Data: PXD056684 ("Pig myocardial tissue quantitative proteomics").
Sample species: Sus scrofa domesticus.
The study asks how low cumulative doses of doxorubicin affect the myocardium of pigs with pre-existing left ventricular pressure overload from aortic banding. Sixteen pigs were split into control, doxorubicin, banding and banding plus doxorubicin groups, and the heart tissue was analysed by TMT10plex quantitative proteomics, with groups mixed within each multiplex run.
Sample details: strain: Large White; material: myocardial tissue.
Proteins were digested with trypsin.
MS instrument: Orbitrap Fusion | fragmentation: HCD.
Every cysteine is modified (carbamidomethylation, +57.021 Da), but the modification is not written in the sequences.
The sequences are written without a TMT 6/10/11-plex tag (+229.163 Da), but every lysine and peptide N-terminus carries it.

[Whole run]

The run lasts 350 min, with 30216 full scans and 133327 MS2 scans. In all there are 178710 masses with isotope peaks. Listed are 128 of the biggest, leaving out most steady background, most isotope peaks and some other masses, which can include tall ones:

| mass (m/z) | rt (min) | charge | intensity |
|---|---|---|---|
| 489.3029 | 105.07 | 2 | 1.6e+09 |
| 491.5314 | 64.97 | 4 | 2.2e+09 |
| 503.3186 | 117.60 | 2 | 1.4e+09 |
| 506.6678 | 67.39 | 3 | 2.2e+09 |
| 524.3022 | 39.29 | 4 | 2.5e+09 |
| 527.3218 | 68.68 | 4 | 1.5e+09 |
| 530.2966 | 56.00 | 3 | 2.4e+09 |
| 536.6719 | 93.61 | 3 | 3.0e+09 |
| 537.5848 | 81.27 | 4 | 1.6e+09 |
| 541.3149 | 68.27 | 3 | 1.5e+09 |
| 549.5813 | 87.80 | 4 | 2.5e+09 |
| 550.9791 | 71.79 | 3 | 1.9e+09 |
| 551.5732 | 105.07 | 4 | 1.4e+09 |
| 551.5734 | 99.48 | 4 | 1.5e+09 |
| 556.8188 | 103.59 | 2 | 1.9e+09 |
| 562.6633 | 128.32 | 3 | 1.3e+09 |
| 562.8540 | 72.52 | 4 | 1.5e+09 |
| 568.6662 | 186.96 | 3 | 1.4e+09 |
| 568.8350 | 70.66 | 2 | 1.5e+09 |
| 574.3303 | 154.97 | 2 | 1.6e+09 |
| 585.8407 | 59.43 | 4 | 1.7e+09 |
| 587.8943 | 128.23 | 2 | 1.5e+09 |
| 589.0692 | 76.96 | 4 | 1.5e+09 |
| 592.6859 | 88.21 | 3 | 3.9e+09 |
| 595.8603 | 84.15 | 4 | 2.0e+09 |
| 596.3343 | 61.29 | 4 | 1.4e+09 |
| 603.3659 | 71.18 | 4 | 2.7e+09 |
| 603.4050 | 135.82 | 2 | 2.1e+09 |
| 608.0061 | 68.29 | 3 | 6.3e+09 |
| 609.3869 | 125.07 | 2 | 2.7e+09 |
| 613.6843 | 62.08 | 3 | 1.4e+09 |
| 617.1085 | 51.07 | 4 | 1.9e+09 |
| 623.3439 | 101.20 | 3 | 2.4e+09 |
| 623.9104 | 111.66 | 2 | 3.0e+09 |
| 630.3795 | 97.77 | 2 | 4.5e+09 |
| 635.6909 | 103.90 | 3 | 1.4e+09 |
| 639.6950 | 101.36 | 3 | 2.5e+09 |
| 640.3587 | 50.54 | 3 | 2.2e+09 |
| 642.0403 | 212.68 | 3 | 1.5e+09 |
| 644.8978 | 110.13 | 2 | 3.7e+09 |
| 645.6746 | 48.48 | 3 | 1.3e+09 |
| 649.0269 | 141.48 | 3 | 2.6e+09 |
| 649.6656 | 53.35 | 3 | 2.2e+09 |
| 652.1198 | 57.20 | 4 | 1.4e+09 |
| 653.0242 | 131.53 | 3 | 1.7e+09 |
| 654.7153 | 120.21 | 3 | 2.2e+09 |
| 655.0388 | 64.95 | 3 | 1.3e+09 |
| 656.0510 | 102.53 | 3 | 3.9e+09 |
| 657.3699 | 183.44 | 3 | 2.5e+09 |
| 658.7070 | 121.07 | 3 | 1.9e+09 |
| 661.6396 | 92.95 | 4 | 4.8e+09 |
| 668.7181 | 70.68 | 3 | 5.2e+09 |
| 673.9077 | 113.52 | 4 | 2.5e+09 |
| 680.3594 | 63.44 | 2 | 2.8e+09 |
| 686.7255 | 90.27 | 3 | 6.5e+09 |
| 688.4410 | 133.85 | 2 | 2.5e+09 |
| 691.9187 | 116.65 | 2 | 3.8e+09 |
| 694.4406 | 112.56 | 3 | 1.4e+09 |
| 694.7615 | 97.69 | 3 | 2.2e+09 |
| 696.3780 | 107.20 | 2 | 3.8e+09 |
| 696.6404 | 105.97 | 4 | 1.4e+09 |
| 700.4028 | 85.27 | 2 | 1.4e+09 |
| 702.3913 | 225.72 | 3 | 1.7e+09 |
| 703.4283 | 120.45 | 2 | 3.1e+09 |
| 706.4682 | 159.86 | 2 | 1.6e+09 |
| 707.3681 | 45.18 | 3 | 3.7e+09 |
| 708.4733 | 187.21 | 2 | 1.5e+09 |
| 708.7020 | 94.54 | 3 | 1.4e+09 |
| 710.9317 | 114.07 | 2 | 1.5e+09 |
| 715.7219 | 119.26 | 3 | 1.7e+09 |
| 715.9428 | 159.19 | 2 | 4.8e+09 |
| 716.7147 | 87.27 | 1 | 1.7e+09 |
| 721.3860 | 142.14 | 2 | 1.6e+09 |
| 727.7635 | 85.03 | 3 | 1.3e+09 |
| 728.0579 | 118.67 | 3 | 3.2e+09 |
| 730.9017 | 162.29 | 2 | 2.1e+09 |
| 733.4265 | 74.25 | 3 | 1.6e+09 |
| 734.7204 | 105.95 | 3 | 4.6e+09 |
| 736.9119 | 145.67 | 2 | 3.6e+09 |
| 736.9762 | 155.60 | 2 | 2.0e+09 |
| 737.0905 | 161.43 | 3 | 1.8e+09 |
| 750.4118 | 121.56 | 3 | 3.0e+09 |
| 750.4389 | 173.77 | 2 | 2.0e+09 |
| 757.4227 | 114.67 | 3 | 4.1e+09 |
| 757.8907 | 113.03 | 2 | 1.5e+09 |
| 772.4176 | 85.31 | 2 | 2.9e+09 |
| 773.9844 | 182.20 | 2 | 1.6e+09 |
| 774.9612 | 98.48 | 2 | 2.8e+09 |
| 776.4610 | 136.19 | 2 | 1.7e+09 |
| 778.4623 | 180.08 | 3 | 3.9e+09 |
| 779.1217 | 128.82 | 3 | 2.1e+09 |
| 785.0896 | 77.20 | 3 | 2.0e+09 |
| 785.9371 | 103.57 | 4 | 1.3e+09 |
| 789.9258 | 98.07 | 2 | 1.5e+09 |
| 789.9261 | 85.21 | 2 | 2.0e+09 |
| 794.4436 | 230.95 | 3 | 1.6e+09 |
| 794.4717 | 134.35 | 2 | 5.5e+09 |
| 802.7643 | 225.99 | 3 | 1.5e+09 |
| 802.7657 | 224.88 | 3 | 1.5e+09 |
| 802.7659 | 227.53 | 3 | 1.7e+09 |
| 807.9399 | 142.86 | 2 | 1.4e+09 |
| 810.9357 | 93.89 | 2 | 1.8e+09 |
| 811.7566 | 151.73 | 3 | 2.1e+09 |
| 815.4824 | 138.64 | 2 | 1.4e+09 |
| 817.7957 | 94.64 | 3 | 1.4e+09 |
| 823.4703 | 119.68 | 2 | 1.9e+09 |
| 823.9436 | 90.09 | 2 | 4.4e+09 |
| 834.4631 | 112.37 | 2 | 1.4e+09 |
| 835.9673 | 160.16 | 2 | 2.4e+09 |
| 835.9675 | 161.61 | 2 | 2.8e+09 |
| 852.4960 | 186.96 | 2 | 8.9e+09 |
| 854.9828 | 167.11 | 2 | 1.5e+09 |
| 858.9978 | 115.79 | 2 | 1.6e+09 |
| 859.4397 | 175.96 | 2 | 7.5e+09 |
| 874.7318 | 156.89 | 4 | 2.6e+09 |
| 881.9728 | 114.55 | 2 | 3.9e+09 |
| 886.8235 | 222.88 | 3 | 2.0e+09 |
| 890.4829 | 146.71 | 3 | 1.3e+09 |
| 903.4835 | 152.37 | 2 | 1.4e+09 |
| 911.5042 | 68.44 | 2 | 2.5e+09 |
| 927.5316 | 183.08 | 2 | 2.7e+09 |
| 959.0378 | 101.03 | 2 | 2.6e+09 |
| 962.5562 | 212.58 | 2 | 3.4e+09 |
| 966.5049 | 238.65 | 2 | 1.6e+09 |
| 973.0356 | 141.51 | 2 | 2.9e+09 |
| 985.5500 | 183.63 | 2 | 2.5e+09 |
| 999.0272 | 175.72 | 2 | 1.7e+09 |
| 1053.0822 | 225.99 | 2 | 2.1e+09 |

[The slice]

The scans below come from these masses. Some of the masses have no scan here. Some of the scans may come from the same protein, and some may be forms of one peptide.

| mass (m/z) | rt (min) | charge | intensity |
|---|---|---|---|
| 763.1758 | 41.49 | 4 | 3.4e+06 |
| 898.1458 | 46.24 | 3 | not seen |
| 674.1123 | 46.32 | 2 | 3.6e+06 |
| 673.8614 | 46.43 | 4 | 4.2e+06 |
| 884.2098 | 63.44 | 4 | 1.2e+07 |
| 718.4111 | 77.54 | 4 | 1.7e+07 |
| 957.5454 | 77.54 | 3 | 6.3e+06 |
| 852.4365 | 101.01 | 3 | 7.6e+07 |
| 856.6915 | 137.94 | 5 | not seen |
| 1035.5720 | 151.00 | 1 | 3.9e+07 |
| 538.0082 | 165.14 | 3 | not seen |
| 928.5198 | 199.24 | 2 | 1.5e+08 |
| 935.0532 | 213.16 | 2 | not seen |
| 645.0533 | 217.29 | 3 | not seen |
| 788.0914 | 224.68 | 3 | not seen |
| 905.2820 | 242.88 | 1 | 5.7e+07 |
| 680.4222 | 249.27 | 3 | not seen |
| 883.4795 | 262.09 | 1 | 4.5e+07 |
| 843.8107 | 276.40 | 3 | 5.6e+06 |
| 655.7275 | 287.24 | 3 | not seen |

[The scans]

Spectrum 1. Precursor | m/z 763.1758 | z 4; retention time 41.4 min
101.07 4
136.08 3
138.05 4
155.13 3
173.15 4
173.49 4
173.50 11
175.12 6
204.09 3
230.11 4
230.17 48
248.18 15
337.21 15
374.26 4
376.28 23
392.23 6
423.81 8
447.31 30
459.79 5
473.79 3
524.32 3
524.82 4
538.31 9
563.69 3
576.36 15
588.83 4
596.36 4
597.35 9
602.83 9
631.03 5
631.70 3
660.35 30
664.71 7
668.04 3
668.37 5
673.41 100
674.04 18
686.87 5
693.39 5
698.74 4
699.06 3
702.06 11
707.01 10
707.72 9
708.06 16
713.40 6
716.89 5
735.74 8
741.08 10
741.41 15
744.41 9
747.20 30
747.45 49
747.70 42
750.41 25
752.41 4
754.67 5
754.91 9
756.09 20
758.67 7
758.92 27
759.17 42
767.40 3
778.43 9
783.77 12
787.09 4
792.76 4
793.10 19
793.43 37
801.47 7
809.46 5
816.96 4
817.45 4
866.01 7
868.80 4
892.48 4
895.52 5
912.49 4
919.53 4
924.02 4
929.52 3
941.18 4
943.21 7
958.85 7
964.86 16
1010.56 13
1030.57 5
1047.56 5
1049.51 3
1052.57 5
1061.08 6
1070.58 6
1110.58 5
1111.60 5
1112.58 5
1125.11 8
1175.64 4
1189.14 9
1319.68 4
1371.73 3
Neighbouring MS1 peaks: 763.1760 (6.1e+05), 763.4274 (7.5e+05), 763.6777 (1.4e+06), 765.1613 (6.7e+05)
Leading candidate: KSTGNEEDLKTETQQPEAK
Certainty: high, 99%
Peak identities: 101.07 imm(Q), 230.11 TQ internal, 230.17 cleaved tag, 337.21 y4^2, 376.28 y1, 392.23 y5-H2O^2, 447.31 y2, 473.79 b5^2, 538.31 b6^2, 576.36 y3, 597.35 b10^3, 602.83 b7^2, 631.03 b11^3, 660.35 b8^2, 673.41 y4, 674.04 b12^3, 707.72 b13^3, 708.06 b13^3 M+1, 716.89 b9^2, 750.41 b14^3, 758.67 precursor-H2O^4, 758.92 precursor-NH3^4, 759.17 precursor-NH3^4 M+1, 793.10 b15^3, 793.43 b15^3 M+1, 801.47 y5, 809.46 y10^2, 866.01 y11^2, 895.52 b10^2, 912.49 y6-NH3, 929.52 y6, 1010.56 b12^2, 1030.57 y7, 1061.08 b13^2, 1125.11 b14^2, 1189.14 b15^2, 1319.68 b8

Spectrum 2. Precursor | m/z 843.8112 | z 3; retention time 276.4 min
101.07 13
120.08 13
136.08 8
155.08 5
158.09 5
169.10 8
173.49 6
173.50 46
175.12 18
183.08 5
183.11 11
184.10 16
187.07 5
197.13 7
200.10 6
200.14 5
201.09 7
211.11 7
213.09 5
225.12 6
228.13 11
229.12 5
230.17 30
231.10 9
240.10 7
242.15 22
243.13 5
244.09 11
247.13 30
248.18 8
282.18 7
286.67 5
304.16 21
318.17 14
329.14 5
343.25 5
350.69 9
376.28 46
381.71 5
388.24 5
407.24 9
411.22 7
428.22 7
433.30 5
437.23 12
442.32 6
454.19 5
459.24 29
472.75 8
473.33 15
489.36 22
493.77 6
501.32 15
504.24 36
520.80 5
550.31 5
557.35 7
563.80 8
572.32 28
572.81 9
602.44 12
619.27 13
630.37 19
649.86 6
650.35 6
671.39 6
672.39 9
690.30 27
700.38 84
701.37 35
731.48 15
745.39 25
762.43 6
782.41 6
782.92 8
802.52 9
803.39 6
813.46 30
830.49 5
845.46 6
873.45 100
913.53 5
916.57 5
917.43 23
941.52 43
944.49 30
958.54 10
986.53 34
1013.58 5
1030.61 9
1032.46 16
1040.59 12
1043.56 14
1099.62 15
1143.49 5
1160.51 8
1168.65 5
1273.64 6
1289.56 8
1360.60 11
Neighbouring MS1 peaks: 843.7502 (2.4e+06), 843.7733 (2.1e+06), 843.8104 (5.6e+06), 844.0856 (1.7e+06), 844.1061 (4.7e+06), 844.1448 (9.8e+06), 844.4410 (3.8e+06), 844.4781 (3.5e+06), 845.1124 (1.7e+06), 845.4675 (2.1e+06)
Leading candidate: IVDNSDAVTEILNNAELLK
Certainty: high, 99%
Peak identities: 230.17 cleaved tag, 329.14 VDN internal, 343.25 b1, 376.28 y1, 442.32 b2, 489.36 y2, 557.35 b3, 602.44 y3, 671.39 b4, 731.48 y4, 802.52 y5, 845.46 a6, 873.45 b6, 916.57 y6, 944.49 b7, 1013.58 y7-NH3, 1030.61 y7, 1043.56 b8, 1273.64 b10
Apparently also in the isolation window: NDLQLQVQAEQDNLADAEER, 3+, precursor 843.42. Ions: 175.12 y1, 304.16 y2, 459.24 b2, 504.24 y4, 572.32 b3, 619.27 y5, 690.30 y6, 700.38 b4, 803.39 y7, 813.46 b5, 917.43 y8, 941.52 b6, 1032.46 y9, 1040.59 b7, 1160.51 y10, 1168.65 b8, 1289.56 y11, 1360.60 y12

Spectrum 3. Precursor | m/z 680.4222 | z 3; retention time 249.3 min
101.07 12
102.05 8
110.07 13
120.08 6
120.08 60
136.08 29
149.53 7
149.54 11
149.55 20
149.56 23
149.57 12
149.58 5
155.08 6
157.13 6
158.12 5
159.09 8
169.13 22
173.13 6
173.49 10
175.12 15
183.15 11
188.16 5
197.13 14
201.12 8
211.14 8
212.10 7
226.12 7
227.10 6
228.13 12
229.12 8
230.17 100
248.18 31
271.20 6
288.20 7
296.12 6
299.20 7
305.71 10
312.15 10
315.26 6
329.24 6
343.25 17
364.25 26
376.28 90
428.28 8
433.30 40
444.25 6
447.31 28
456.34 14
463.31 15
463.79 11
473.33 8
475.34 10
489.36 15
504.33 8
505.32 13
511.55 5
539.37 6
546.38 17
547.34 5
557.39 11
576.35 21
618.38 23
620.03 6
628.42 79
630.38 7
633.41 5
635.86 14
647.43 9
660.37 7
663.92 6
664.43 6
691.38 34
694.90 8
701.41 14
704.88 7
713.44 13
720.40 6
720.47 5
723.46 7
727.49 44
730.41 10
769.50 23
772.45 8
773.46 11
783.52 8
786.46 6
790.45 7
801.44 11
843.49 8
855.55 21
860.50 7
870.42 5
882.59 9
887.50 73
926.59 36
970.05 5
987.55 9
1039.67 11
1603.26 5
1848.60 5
Leading candidate: LITAVQALIPVDEAK
Certainty: high, 99%
Peak identities: 101.07 imm(Q), 102.05 imm(E), 230.17 cleaved tag, 312.15 PVD internal, 315.26 a1, 343.25 b1, 376.28 y1, 444.25 y6^2, 447.31 y2, 456.34 b2, 539.37 b3-H2O, 557.39 b3, 576.35 y3, 628.42 b4, 691.38 y4, 727.49 b5, 790.45 y5, 855.55 b6, 887.50 y6, 926.59 b7, 1039.67 b8

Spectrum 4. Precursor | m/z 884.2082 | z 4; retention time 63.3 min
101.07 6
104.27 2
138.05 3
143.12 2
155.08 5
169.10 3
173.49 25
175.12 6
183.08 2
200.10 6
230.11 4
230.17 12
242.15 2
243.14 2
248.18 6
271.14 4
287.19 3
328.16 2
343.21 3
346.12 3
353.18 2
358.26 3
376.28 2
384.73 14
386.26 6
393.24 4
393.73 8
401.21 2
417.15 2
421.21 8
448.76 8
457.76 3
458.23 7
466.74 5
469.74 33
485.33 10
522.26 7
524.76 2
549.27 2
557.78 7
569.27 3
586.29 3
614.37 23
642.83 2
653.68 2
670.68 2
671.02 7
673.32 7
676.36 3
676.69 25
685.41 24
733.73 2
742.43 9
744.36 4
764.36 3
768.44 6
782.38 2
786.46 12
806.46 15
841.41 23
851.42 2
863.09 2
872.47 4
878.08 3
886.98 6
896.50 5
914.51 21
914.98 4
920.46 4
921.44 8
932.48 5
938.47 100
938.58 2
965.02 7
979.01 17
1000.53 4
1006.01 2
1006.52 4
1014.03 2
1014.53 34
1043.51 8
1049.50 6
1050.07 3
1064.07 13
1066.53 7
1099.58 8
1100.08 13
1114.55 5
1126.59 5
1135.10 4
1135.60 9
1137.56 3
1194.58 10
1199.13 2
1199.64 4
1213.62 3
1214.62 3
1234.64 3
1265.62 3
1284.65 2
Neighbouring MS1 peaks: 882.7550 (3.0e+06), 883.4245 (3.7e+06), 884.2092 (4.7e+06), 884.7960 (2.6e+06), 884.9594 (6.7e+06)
Leading candidate: GVVEATQPDKQCGQAVAAAGAQPPASQGPER
Certainty: high, 99%
Peak identities: 101.07 imm(Q), 155.08 GP internal, 169.10 PA internal, 175.12 y1, 200.10 QA internal, 230.11 TQ internal, 230.17 cleaved tag, 242.15 AVA internal, 271.14 AAAG internal, 287.19 b1, 328.16 y6-H2O^2, 346.12 QCG internal, 353.18 PPAS internal, 358.26 a2, 386.26 b2, 401.21 y3, 417.15 CGQA internal, 421.21 y8^2, 458.23 y4, 469.74 y9^2, 485.33 b3, 524.76 y10-H2O^2, 569.27 y5-NH3, 586.29 y5, 614.37 b4, 673.32 y6, 685.41 b5, 742.43 b10^2, 744.36 y7, 768.44 b6-H2O, 786.46 b6, 806.46 b11^2, 841.41 y8, 896.50 b7-H2O, 914.51 b7, 914.98 b13^2, 920.46 y9-H2O, 921.44 y9-NH3, 938.47 y9, 979.01 b14^2, 1006.01 b15-NH3^2, 1006.52 b15-NH3^2 M+1, 1014.53 b15^2, 1049.50 y10-NH3, 1064.07 b16^2, 1066.53 y10, 1099.58 b17^2, 1100.08 b17^2 M+1, 1126.59 b9, 1135.10 b18^2, 1135.60 b18^2 M+1, 1137.56 y11, 1194.58 y12, 1199.13 b20^2, 1199.64 b20^2 M+1, 1234.64 b21^2, 1265.62 y13

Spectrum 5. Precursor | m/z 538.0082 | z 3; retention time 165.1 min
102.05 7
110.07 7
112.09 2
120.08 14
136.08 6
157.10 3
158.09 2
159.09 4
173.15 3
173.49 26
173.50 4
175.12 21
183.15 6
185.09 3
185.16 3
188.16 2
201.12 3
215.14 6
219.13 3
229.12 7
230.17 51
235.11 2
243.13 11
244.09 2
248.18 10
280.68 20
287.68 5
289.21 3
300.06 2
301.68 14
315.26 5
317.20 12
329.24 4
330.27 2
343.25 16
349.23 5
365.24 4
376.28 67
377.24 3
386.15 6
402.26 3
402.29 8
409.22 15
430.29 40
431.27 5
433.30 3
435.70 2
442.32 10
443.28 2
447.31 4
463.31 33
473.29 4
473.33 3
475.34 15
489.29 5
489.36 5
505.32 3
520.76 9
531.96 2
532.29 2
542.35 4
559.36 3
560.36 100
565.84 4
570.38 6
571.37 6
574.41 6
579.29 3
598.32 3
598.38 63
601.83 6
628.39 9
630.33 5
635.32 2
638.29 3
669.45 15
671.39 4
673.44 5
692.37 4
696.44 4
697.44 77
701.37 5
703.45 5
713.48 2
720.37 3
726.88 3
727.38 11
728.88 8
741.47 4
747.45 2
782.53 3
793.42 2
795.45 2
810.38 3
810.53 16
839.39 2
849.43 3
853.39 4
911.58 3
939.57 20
Leading candidate: SIPAVLEIPSK
Certainty: high, 99%
Peak identities: 102.05 imm(E), 157.10 PS-CO internal, 185.09 PS internal, 215.14 LE-CO internal, 230.17 cleaved tag, 243.13 LE internal, 280.68 y3^2, 289.21 a1, 317.20 b1, 376.28 y1, 402.29 a2, 430.29 b2, 463.31 y2, 542.35 y3-H2O, 560.36 y3, 570.38 a4, 598.38 b4, 669.45 a5, 673.44 y4, 697.44 b5, 782.53 a6, 810.53 b6, 911.58 a7, 939.57 b7

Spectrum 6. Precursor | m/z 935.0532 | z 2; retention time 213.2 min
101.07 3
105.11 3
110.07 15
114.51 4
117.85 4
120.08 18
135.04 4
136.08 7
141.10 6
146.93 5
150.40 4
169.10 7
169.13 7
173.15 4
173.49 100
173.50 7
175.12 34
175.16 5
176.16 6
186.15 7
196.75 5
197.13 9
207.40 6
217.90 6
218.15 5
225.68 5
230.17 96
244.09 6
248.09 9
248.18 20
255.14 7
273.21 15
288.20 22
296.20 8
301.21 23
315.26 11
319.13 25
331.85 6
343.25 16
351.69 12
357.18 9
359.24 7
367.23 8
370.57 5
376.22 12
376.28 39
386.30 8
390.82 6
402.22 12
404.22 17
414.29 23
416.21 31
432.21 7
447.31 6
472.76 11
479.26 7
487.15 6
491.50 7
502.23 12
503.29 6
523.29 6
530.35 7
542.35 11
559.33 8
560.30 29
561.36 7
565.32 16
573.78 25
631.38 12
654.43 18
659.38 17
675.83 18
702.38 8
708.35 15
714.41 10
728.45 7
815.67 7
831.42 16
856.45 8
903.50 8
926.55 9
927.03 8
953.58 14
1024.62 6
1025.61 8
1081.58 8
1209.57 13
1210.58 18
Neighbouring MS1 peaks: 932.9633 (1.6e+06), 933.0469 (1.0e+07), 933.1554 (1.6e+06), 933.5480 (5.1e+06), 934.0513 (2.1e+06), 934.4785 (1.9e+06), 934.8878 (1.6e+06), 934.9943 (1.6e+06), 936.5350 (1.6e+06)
Leading candidate: ALQSVLQSVPLSELR
Certainty: fairly high, 90%
Peak identities: 101.07 imm(Q), 175.12 y1, 230.17 cleaved tag, 273.21 a1, 288.20 y2, 301.21 b1, 386.30 a2, 414.29 b2, 542.35 b3, 714.41 y6, 728.45 b5, 926.55 precursor-NH3^2
Apparently also in the isolation window: TFSHELSDFGLESTAGEIPVVAIR, 3+, precursor 935.49. Ions: 359.24 y3, 565.32 b3, 654.43 y6, 702.38 b4, 831.42 b5, 953.58 y9

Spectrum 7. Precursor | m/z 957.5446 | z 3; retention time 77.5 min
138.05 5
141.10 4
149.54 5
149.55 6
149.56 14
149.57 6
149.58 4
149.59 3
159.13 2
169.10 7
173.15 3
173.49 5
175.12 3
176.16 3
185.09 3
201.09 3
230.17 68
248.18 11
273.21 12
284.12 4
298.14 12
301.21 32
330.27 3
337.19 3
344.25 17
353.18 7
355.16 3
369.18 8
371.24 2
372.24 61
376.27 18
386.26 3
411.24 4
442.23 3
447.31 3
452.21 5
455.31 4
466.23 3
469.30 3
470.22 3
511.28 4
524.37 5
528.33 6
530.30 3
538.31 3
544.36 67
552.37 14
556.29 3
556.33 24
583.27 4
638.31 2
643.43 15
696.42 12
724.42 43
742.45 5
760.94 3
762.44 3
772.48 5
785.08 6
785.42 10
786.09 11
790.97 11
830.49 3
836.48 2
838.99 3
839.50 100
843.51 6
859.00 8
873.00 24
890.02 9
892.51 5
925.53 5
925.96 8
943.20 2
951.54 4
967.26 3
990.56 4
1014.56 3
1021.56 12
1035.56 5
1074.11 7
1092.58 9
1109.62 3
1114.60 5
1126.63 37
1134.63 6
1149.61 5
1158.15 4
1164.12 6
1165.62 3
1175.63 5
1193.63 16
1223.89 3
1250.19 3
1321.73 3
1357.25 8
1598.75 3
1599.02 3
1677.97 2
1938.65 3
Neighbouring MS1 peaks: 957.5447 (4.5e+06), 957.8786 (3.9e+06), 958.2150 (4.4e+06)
Leading candidate: AAPSPAPAEATPPKPGEAEVPAK
Certainty: high, 99%
Peak identities: 141.10 AP-CO internal, 169.10 AP internal, 185.09 PS internal, 201.09 AE internal, 230.17 cleaved tag, 273.21 a1, 284.12 PGE internal, 298.14 PAE internal, 301.21 b1, 337.19 PAPA internal, 344.25 a2, 353.18 APSP internal, 355.16 PGEA internal, 369.18 APAE internal, 372.24 b2, 376.27 y1, 447.31 y2, 455.31 PK internal, 466.23 PAPAE internal, 469.30 b3, 470.22 PAEAT internal, 528.33 a4, 538.31 b4-H2O, 544.36 y3, 552.37 PPK internal, 556.33 b4, 583.27 PGEAEV internal, 643.43 y4, 696.42 a6, 724.42 b6, 742.45 y10^2, 772.48 y5, 790.97 y11^2, 830.49 y12-H2O^2, 839.50 y12^2, 843.51 y6, 873.00 b14^2, 890.02 y13^2, 892.51 b8, 925.53 y14^2, 951.54 precursor-H2O^3, 1014.56 b17^2, 1021.56 b9, 1074.11 y17^2, 1092.58 b10, 1109.62 y18^2, 1114.60 b19^2, 1126.63 y9, 1158.15 y19^2, 1164.12 b20^2, 1175.63 b11-H2O, 1193.63 b11, 1250.19 y21^2

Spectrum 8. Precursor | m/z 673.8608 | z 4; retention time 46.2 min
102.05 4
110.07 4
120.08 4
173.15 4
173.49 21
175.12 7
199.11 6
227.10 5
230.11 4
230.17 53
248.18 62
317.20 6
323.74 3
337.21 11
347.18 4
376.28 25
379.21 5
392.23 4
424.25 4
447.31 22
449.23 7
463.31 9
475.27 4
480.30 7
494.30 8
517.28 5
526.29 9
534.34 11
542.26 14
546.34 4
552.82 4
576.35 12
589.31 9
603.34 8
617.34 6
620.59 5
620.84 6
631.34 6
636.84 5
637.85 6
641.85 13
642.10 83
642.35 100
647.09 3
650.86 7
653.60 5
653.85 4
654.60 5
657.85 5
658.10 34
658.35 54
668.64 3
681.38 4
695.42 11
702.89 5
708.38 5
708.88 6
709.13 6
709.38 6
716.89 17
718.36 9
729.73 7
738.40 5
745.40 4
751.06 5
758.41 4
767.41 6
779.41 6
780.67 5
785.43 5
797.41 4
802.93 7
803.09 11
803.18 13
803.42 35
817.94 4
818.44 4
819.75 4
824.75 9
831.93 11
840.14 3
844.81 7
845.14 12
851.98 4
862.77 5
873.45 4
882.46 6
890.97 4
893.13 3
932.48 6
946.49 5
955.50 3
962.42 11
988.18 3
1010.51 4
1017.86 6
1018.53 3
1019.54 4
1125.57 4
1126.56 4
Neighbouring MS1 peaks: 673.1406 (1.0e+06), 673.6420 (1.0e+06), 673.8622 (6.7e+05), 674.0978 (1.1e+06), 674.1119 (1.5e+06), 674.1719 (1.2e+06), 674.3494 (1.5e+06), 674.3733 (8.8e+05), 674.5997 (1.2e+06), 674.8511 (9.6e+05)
Relative to scan 1, the neutral mass is about 357.26 Da lighter. Recurring here: scan 1's y1, y2, y3 and y4^2. Moved by the same mass, divided by the ion's charge: that scan's b8 to 962.42 (b7 here), b10^2 to 716.89 (b9^2 here), b12^2 to 831.93 (b11^2 here), b13^2 to 882.46 (b12^2 here), b14^2 to 946.49 (b13^2 here).
Leading candidate: STGNEEDLKTETQQPEAK
Certainty: high, 99%
Peak identities: 102.05 imm(E), 230.17 cleaved tag, 317.20 b1, 337.21 y4^2, 376.28 y1, 392.23 y5-H2O^2, 447.31 y2, 475.27 b3, 576.35 y3, 589.31 b4, 708.38 b9-NH3^2, 708.88 b9-NH3^2 M+1, 709.38 b9-NH3^2 M+2, 716.89 b9^2, 718.36 b5, 758.41 b10-H2O^2, 767.41 b10^2, 831.93 b11^2, 873.45 b12-H2O^2, 882.46 b12^2, 946.49 b13^2, 962.42 b7, 1010.51 b14^2

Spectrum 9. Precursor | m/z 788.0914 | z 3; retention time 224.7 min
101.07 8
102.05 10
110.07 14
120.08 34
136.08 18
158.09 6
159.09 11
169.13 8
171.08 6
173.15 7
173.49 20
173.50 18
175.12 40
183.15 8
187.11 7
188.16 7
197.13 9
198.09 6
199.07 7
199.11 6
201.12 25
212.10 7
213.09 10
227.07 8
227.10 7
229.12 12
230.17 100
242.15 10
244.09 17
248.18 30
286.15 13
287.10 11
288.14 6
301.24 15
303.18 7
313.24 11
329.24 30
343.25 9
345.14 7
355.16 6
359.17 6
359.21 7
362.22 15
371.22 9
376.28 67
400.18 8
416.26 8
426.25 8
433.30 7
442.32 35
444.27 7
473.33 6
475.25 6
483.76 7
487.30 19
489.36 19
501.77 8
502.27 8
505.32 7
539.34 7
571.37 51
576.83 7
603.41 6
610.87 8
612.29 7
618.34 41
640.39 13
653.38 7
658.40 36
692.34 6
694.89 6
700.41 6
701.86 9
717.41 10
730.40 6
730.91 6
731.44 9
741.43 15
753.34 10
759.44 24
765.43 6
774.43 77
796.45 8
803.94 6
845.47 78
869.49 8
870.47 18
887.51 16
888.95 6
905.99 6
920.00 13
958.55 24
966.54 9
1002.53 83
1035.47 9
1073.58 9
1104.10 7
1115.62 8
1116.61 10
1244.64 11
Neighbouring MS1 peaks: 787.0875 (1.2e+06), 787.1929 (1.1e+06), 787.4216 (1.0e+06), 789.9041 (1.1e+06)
Leading candidate: no reliable match
Several fragments fit a peptide of similar m/z: VIESTQDLGNDLAGVMALQR, 3+, precursor 787.09. Ions: 175.12 y1, 303.18 y2, 416.26 y3, 442.32 b2, 487.30 y4, 571.37 b3, 618.34 y5, 658.40 b4, 717.41 y6, 759.44 b5, 774.43 y7, 845.47 y8, 887.51 b6, 958.55 y9, 1002.53 b7, 1073.58 y10, 1115.62 b8, 1244.64 y12

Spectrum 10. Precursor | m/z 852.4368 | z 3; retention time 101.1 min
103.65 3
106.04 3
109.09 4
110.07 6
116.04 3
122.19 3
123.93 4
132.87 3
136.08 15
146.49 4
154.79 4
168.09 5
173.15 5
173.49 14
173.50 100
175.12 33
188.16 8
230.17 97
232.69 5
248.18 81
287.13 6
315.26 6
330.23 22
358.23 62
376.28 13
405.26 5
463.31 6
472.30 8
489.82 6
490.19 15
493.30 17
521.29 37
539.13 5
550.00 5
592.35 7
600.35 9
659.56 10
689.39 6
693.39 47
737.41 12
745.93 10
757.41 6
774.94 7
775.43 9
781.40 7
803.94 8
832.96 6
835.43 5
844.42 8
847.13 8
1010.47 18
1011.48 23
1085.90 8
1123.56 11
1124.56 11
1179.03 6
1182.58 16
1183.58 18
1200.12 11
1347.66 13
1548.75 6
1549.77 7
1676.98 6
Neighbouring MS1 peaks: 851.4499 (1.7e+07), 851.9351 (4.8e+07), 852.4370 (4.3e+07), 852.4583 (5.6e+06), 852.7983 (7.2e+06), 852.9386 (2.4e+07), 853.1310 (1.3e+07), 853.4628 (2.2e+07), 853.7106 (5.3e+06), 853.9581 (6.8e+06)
Leading candidate: unassigned
Several fragments fit a peptide of similar m/z: QYPYNDLYLER, 2+, precursor 851.94. Ions: 175.12 y1, 521.29 b2, 693.39 y5, 781.40 b4, 1010.47 b6, 1123.56 b7, 1182.58 y9

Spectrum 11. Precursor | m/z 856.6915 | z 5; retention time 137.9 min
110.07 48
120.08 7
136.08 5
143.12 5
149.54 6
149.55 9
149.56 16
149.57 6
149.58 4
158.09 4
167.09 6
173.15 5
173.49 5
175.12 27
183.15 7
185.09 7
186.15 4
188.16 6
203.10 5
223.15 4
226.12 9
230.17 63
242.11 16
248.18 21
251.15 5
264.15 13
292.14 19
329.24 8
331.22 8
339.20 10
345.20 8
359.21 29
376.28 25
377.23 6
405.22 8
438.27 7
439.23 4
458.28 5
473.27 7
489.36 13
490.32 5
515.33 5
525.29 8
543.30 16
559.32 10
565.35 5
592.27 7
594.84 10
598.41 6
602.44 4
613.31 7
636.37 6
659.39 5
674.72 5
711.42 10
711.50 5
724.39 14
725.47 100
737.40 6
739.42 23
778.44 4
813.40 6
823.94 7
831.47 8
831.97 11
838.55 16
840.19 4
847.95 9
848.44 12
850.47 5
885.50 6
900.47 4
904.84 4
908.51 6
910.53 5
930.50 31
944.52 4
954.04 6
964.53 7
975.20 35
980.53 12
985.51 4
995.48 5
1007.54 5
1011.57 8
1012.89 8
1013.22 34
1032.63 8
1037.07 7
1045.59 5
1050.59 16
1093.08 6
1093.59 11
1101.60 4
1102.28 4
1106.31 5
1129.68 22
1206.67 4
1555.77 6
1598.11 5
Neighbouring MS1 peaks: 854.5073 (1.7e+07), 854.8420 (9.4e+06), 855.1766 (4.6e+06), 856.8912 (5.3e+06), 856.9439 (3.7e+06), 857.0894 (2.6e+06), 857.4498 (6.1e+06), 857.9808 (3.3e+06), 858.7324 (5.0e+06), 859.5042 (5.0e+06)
Leading candidate: EPSPVPQPENKPESKPGPAGPDLLPGHIPIQVIR selected as M+1
Certainty: fairly high, 90%
Peak identities: 110.07 imm(H), 158.09 y1-NH3, 175.12 y1, 226.12 GPA internal, 230.17 cleaved tag, 292.14 PGH internal, 331.22 a1, 339.20 PIQ internal, 359.21 b1, 377.23 y10^3, 405.22 LPGH internal, 438.27 PIQV internal, 515.33 y4, 525.29 b3-H2O, 543.30 b3, 565.35 y10^2, 711.42 a5, 725.47 y6, 739.42 b5, 831.47 b11^2, 831.97 b11^2 M+1, 838.55 y7, 885.50 b19^3, 944.52 b13^2, 964.53 b7, 975.20 b22^3, 1012.89 b23^3, 1013.22 b23^3 M+1, 1032.63 y9, 1050.59 b24^3, 1129.68 y10, 1206.67 b16-NH3^2

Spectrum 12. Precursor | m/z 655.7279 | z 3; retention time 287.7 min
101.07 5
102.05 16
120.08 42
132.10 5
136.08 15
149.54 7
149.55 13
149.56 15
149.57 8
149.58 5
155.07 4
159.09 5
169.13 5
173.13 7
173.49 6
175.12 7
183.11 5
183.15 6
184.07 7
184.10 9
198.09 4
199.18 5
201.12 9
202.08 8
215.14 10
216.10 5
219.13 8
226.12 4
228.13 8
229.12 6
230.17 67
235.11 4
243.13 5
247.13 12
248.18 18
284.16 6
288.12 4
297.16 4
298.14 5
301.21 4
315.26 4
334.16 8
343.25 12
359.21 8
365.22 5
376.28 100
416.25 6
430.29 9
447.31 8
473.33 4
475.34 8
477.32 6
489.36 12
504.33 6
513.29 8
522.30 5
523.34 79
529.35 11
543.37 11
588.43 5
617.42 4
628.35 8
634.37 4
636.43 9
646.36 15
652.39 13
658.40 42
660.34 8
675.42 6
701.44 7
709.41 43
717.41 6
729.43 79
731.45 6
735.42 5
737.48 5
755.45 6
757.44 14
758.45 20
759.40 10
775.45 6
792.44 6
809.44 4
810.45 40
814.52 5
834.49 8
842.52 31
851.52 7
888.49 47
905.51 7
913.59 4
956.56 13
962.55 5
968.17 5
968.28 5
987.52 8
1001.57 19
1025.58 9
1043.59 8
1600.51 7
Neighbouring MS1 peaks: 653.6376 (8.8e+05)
Leading candidate: ELSSLELLNTLFK
Certainty: high, 99%
Peak identities: 102.05 imm(E), 120.08 imm(F), 230.17 cleaved tag, 359.21 b1, 376.28 y1, 523.34 y2, 628.35 b4-H2O, 636.43 y3, 646.36 b4, 737.48 y4, 834.49 y5-NH3, 851.52 y5, 888.49 b6, 1001.57 b7

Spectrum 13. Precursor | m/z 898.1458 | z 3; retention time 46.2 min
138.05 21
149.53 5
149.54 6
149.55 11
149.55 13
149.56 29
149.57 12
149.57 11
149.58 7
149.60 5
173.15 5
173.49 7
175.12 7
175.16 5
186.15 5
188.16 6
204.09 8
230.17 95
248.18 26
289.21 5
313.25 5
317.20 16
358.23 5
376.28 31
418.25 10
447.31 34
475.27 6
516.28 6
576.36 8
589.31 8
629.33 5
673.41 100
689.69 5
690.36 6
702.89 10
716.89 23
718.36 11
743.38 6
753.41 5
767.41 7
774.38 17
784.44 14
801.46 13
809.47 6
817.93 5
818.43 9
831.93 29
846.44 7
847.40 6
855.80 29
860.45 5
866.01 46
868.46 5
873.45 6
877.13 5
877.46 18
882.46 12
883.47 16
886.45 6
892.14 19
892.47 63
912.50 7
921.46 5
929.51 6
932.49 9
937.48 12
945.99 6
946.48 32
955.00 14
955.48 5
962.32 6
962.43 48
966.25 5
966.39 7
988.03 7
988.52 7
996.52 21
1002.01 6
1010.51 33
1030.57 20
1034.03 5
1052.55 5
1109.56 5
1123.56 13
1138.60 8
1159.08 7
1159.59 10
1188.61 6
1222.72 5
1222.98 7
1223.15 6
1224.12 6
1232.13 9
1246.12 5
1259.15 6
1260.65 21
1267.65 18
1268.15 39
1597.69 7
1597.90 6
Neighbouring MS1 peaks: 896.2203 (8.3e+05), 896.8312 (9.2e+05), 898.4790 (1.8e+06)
Same neutral mass as scan 8, in a different charge state and at about the same time. Recurring here: that scan's b10^2, b11^2, b12^2, b13^2, b14^2, y1, y2 and y3.
Leading candidate: STGNEEDLKTETQQPEAK
Certainty: high, 99%
Peak identities: 230.17 cleaved tag, 289.21 a1, 317.20 b1, 376.28 y1, 418.25 b2, 447.31 y2, 475.27 b3, 576.36 y3, 589.31 b4, 673.41 y4, 690.36 a5, 716.89 b9^2, 718.36 b5, 767.41 b10^2, 784.44 y5-NH3, 801.46 y5, 809.47 y10^2, 831.93 b11^2, 847.40 b6, 866.01 y11^2, 873.45 b12-H2O^2, 882.46 b12^2, 892.14 precursor-H2O^3, 892.47 precursor-NH3^3, 912.50 y6-NH3, 937.48 b13-H2O^2, 946.48 b13^2, 962.43 b7, 1002.01 b14-NH3^2, 1010.51 b14^2, 1030.57 y7, 1123.56 b16^2, 1159.08 b17^2, 1188.61 y17^2, 1260.65 y9

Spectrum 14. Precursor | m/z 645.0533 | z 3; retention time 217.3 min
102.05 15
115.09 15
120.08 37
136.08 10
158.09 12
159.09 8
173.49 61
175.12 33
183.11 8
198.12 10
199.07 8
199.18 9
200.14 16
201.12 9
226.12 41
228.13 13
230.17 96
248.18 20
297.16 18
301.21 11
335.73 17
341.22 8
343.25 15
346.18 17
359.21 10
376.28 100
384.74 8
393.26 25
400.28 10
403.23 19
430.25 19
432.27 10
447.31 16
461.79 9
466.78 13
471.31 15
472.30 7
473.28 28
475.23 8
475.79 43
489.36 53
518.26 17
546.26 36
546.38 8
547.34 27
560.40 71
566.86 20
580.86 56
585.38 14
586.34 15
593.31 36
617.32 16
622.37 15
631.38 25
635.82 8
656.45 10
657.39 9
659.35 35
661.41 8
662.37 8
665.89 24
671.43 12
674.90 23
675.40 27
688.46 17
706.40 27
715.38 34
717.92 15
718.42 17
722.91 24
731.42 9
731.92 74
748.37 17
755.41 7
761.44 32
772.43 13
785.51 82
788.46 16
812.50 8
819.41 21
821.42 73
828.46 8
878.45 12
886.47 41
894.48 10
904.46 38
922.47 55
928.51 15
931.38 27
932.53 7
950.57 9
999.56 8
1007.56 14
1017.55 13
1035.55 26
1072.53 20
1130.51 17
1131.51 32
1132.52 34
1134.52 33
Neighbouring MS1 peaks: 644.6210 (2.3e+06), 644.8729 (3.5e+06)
Leading candidate: AEYLDTLIPQALK
Certainty: high, 99%
Peak identities: 102.05 imm(E), 136.08 imm(Y), 230.17 cleaved tag, 297.16 PQA internal, 301.21 b1, 376.28 y1, 384.74 y5-NH3^2, 393.26 y5^2, 430.25 b2, 489.36 y2, 560.40 y3, 593.31 b3, 671.43 y4-NH3, 688.46 y4, 706.40 b4, 785.51 y5, 821.42 b5, 894.48 a6, 904.46 b6-H2O, 922.47 b6, 1007.56 a7, 1017.55 b7-H2O, 1035.55 b7
Apparently also in the isolation window: EKFSPLTSNLINLLAENGR, 4+, precursor 644.37. Ions: 175.12 y1, 346.18 y3, 475.23 y4, 546.26 y5, 659.35 y6, 772.43 y7, 886.47 y8, 950.57 b4, 999.56 y9

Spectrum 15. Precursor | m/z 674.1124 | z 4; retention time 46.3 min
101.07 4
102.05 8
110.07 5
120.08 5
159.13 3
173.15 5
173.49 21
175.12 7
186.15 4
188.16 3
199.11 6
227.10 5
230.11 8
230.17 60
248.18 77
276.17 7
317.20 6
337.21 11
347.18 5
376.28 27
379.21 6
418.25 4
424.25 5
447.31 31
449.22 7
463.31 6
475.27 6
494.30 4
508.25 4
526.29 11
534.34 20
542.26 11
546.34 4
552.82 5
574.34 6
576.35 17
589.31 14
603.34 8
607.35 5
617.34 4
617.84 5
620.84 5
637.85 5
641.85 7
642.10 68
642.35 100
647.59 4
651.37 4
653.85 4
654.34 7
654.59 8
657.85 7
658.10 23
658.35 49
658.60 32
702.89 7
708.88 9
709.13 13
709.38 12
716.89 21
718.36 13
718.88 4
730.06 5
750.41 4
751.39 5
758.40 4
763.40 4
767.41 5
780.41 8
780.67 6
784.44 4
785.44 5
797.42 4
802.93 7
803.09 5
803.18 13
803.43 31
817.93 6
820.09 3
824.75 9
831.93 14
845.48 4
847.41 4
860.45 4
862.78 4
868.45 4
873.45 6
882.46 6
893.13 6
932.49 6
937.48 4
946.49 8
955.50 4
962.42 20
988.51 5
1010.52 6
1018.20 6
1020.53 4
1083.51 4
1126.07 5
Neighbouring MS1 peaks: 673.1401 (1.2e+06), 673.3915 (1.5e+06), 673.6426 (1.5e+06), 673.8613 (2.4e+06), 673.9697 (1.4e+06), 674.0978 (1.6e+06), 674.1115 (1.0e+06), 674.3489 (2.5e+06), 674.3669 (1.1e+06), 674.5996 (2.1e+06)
Leading candidate: STGNEEDLKTETQQPEAK selected as M+1
Certainty: high, 99%
Peak identities: 101.07 imm(Q), 102.05 imm(E), 230.17 cleaved tag, 317.20 b1, 337.21 y4^2, 376.28 y1, 418.25 b2, 447.31 y2, 475.27 b3, 576.35 y3, 589.31 b4, 716.89 b9^2, 718.36 b5, 758.40 b10-H2O^2, 767.41 b10^2, 784.44 y5-NH3, 831.93 b11^2, 847.41 b6, 873.45 b12-H2O^2, 882.46 b12^2, 937.48 b13-H2O^2, 946.49 b13^2, 962.42 b7, 1010.52 b14^2

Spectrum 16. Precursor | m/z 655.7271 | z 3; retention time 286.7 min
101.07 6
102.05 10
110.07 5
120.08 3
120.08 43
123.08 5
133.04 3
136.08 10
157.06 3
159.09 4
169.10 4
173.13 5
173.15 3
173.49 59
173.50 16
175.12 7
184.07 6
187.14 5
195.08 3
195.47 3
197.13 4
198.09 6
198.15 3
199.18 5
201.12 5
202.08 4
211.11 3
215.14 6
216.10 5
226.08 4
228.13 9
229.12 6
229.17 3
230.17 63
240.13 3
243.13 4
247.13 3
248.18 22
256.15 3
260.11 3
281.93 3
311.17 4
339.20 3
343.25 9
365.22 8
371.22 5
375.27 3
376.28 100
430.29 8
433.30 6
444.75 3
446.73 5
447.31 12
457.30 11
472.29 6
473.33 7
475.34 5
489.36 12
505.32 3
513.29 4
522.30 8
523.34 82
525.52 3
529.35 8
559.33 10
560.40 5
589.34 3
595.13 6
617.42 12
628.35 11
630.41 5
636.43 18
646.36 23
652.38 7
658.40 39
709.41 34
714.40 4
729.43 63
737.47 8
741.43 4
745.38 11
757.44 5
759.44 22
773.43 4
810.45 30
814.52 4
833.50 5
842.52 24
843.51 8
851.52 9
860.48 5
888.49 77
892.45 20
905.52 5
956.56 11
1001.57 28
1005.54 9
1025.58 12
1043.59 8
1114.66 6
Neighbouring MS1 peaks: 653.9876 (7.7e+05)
Same precursor as scan 12. Shared peaks include scan 12's b4, b6, b7, y1, y2, y3, y4 and y5.
Leading candidate: ELSSLELLNTLFK
Certainty: high, 98%
Peak identities: 102.05 imm(E), 120.08 imm(F), 230.17 cleaved tag, 376.28 y1, 472.29 b2, 523.34 y2, 559.33 b3, 628.35 b4-H2O, 636.43 y3, 646.36 b4, 737.47 y4, 741.43 b5-H2O, 759.44 b5, 833.50 y5-H2O, 851.52 y5, 860.48 a6, 888.49 b6, 1001.57 b7, 1114.66 b8

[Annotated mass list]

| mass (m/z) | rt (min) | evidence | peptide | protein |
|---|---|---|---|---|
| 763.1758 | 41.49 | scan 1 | KSTGNEEDLKTETQQPEAK | BAG3 |
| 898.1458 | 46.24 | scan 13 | STGNEEDLKTETQQPEAK | BAG3 |
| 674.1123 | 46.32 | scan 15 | STGNEEDLKTETQQPEAK selected as M+1 | BAG3 |
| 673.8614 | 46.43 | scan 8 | STGNEEDLKTETQQPEAK | BAG3 |
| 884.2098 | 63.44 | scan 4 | GVVEATQPDKQCGQAVAAAGAQPPASQGPER | BAG3 |
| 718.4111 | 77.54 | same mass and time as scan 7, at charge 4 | AAPSPAPAEATPPKPGEAEVPAK | BAG3 |
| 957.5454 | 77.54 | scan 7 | AAPSPAPAEATPPKPGEAEVPAK | BAG3 |
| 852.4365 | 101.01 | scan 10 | no label | - |
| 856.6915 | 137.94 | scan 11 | EPSPVPQPENKPESKPGPAGPDLLPGHIPIQVIR selected as M+1 | BAG3 |
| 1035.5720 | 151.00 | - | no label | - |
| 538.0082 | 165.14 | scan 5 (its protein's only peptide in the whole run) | SIPAVLEIPSK | ATP6V1F (rests on one peptide) |
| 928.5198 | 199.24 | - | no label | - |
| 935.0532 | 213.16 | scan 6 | ALQSVLQSVPLSELR | PSMD5 |
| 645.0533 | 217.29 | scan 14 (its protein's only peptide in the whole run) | AEYLDTLIPQALK | OMA1 (rests on one peptide) |
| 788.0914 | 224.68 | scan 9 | no label | - |
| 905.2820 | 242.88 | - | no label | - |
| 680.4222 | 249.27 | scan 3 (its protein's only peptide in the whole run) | LITAVQALIPVDEAK | TM9SF1 (rests on one peptide) |
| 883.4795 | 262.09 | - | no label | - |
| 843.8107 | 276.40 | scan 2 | IVDNSDAVTEILNNAELLK | PSMD5 |
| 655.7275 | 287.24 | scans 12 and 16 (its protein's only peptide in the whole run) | ELSSLELLNTLFK | MYBBP1A (rests on one peptide) |

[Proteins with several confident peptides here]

- Scans 1, 4, 7, 8, 11, 13 and 15: 5 peptides of BAG family molecular chaperone regulator 3 (BAG3, A0A0B8RTW8). These scans cover residues 142-172, 313-346, 398-420 and 536-554 of its 574 residues.
- Scans 2 and 6: 2 peptides of 26S proteasome non-ATPase regulatory subunit 5 (PSMD5, A0A4X1UT36). These scans cover residues 24-38 and 110-128 of its 504 residues.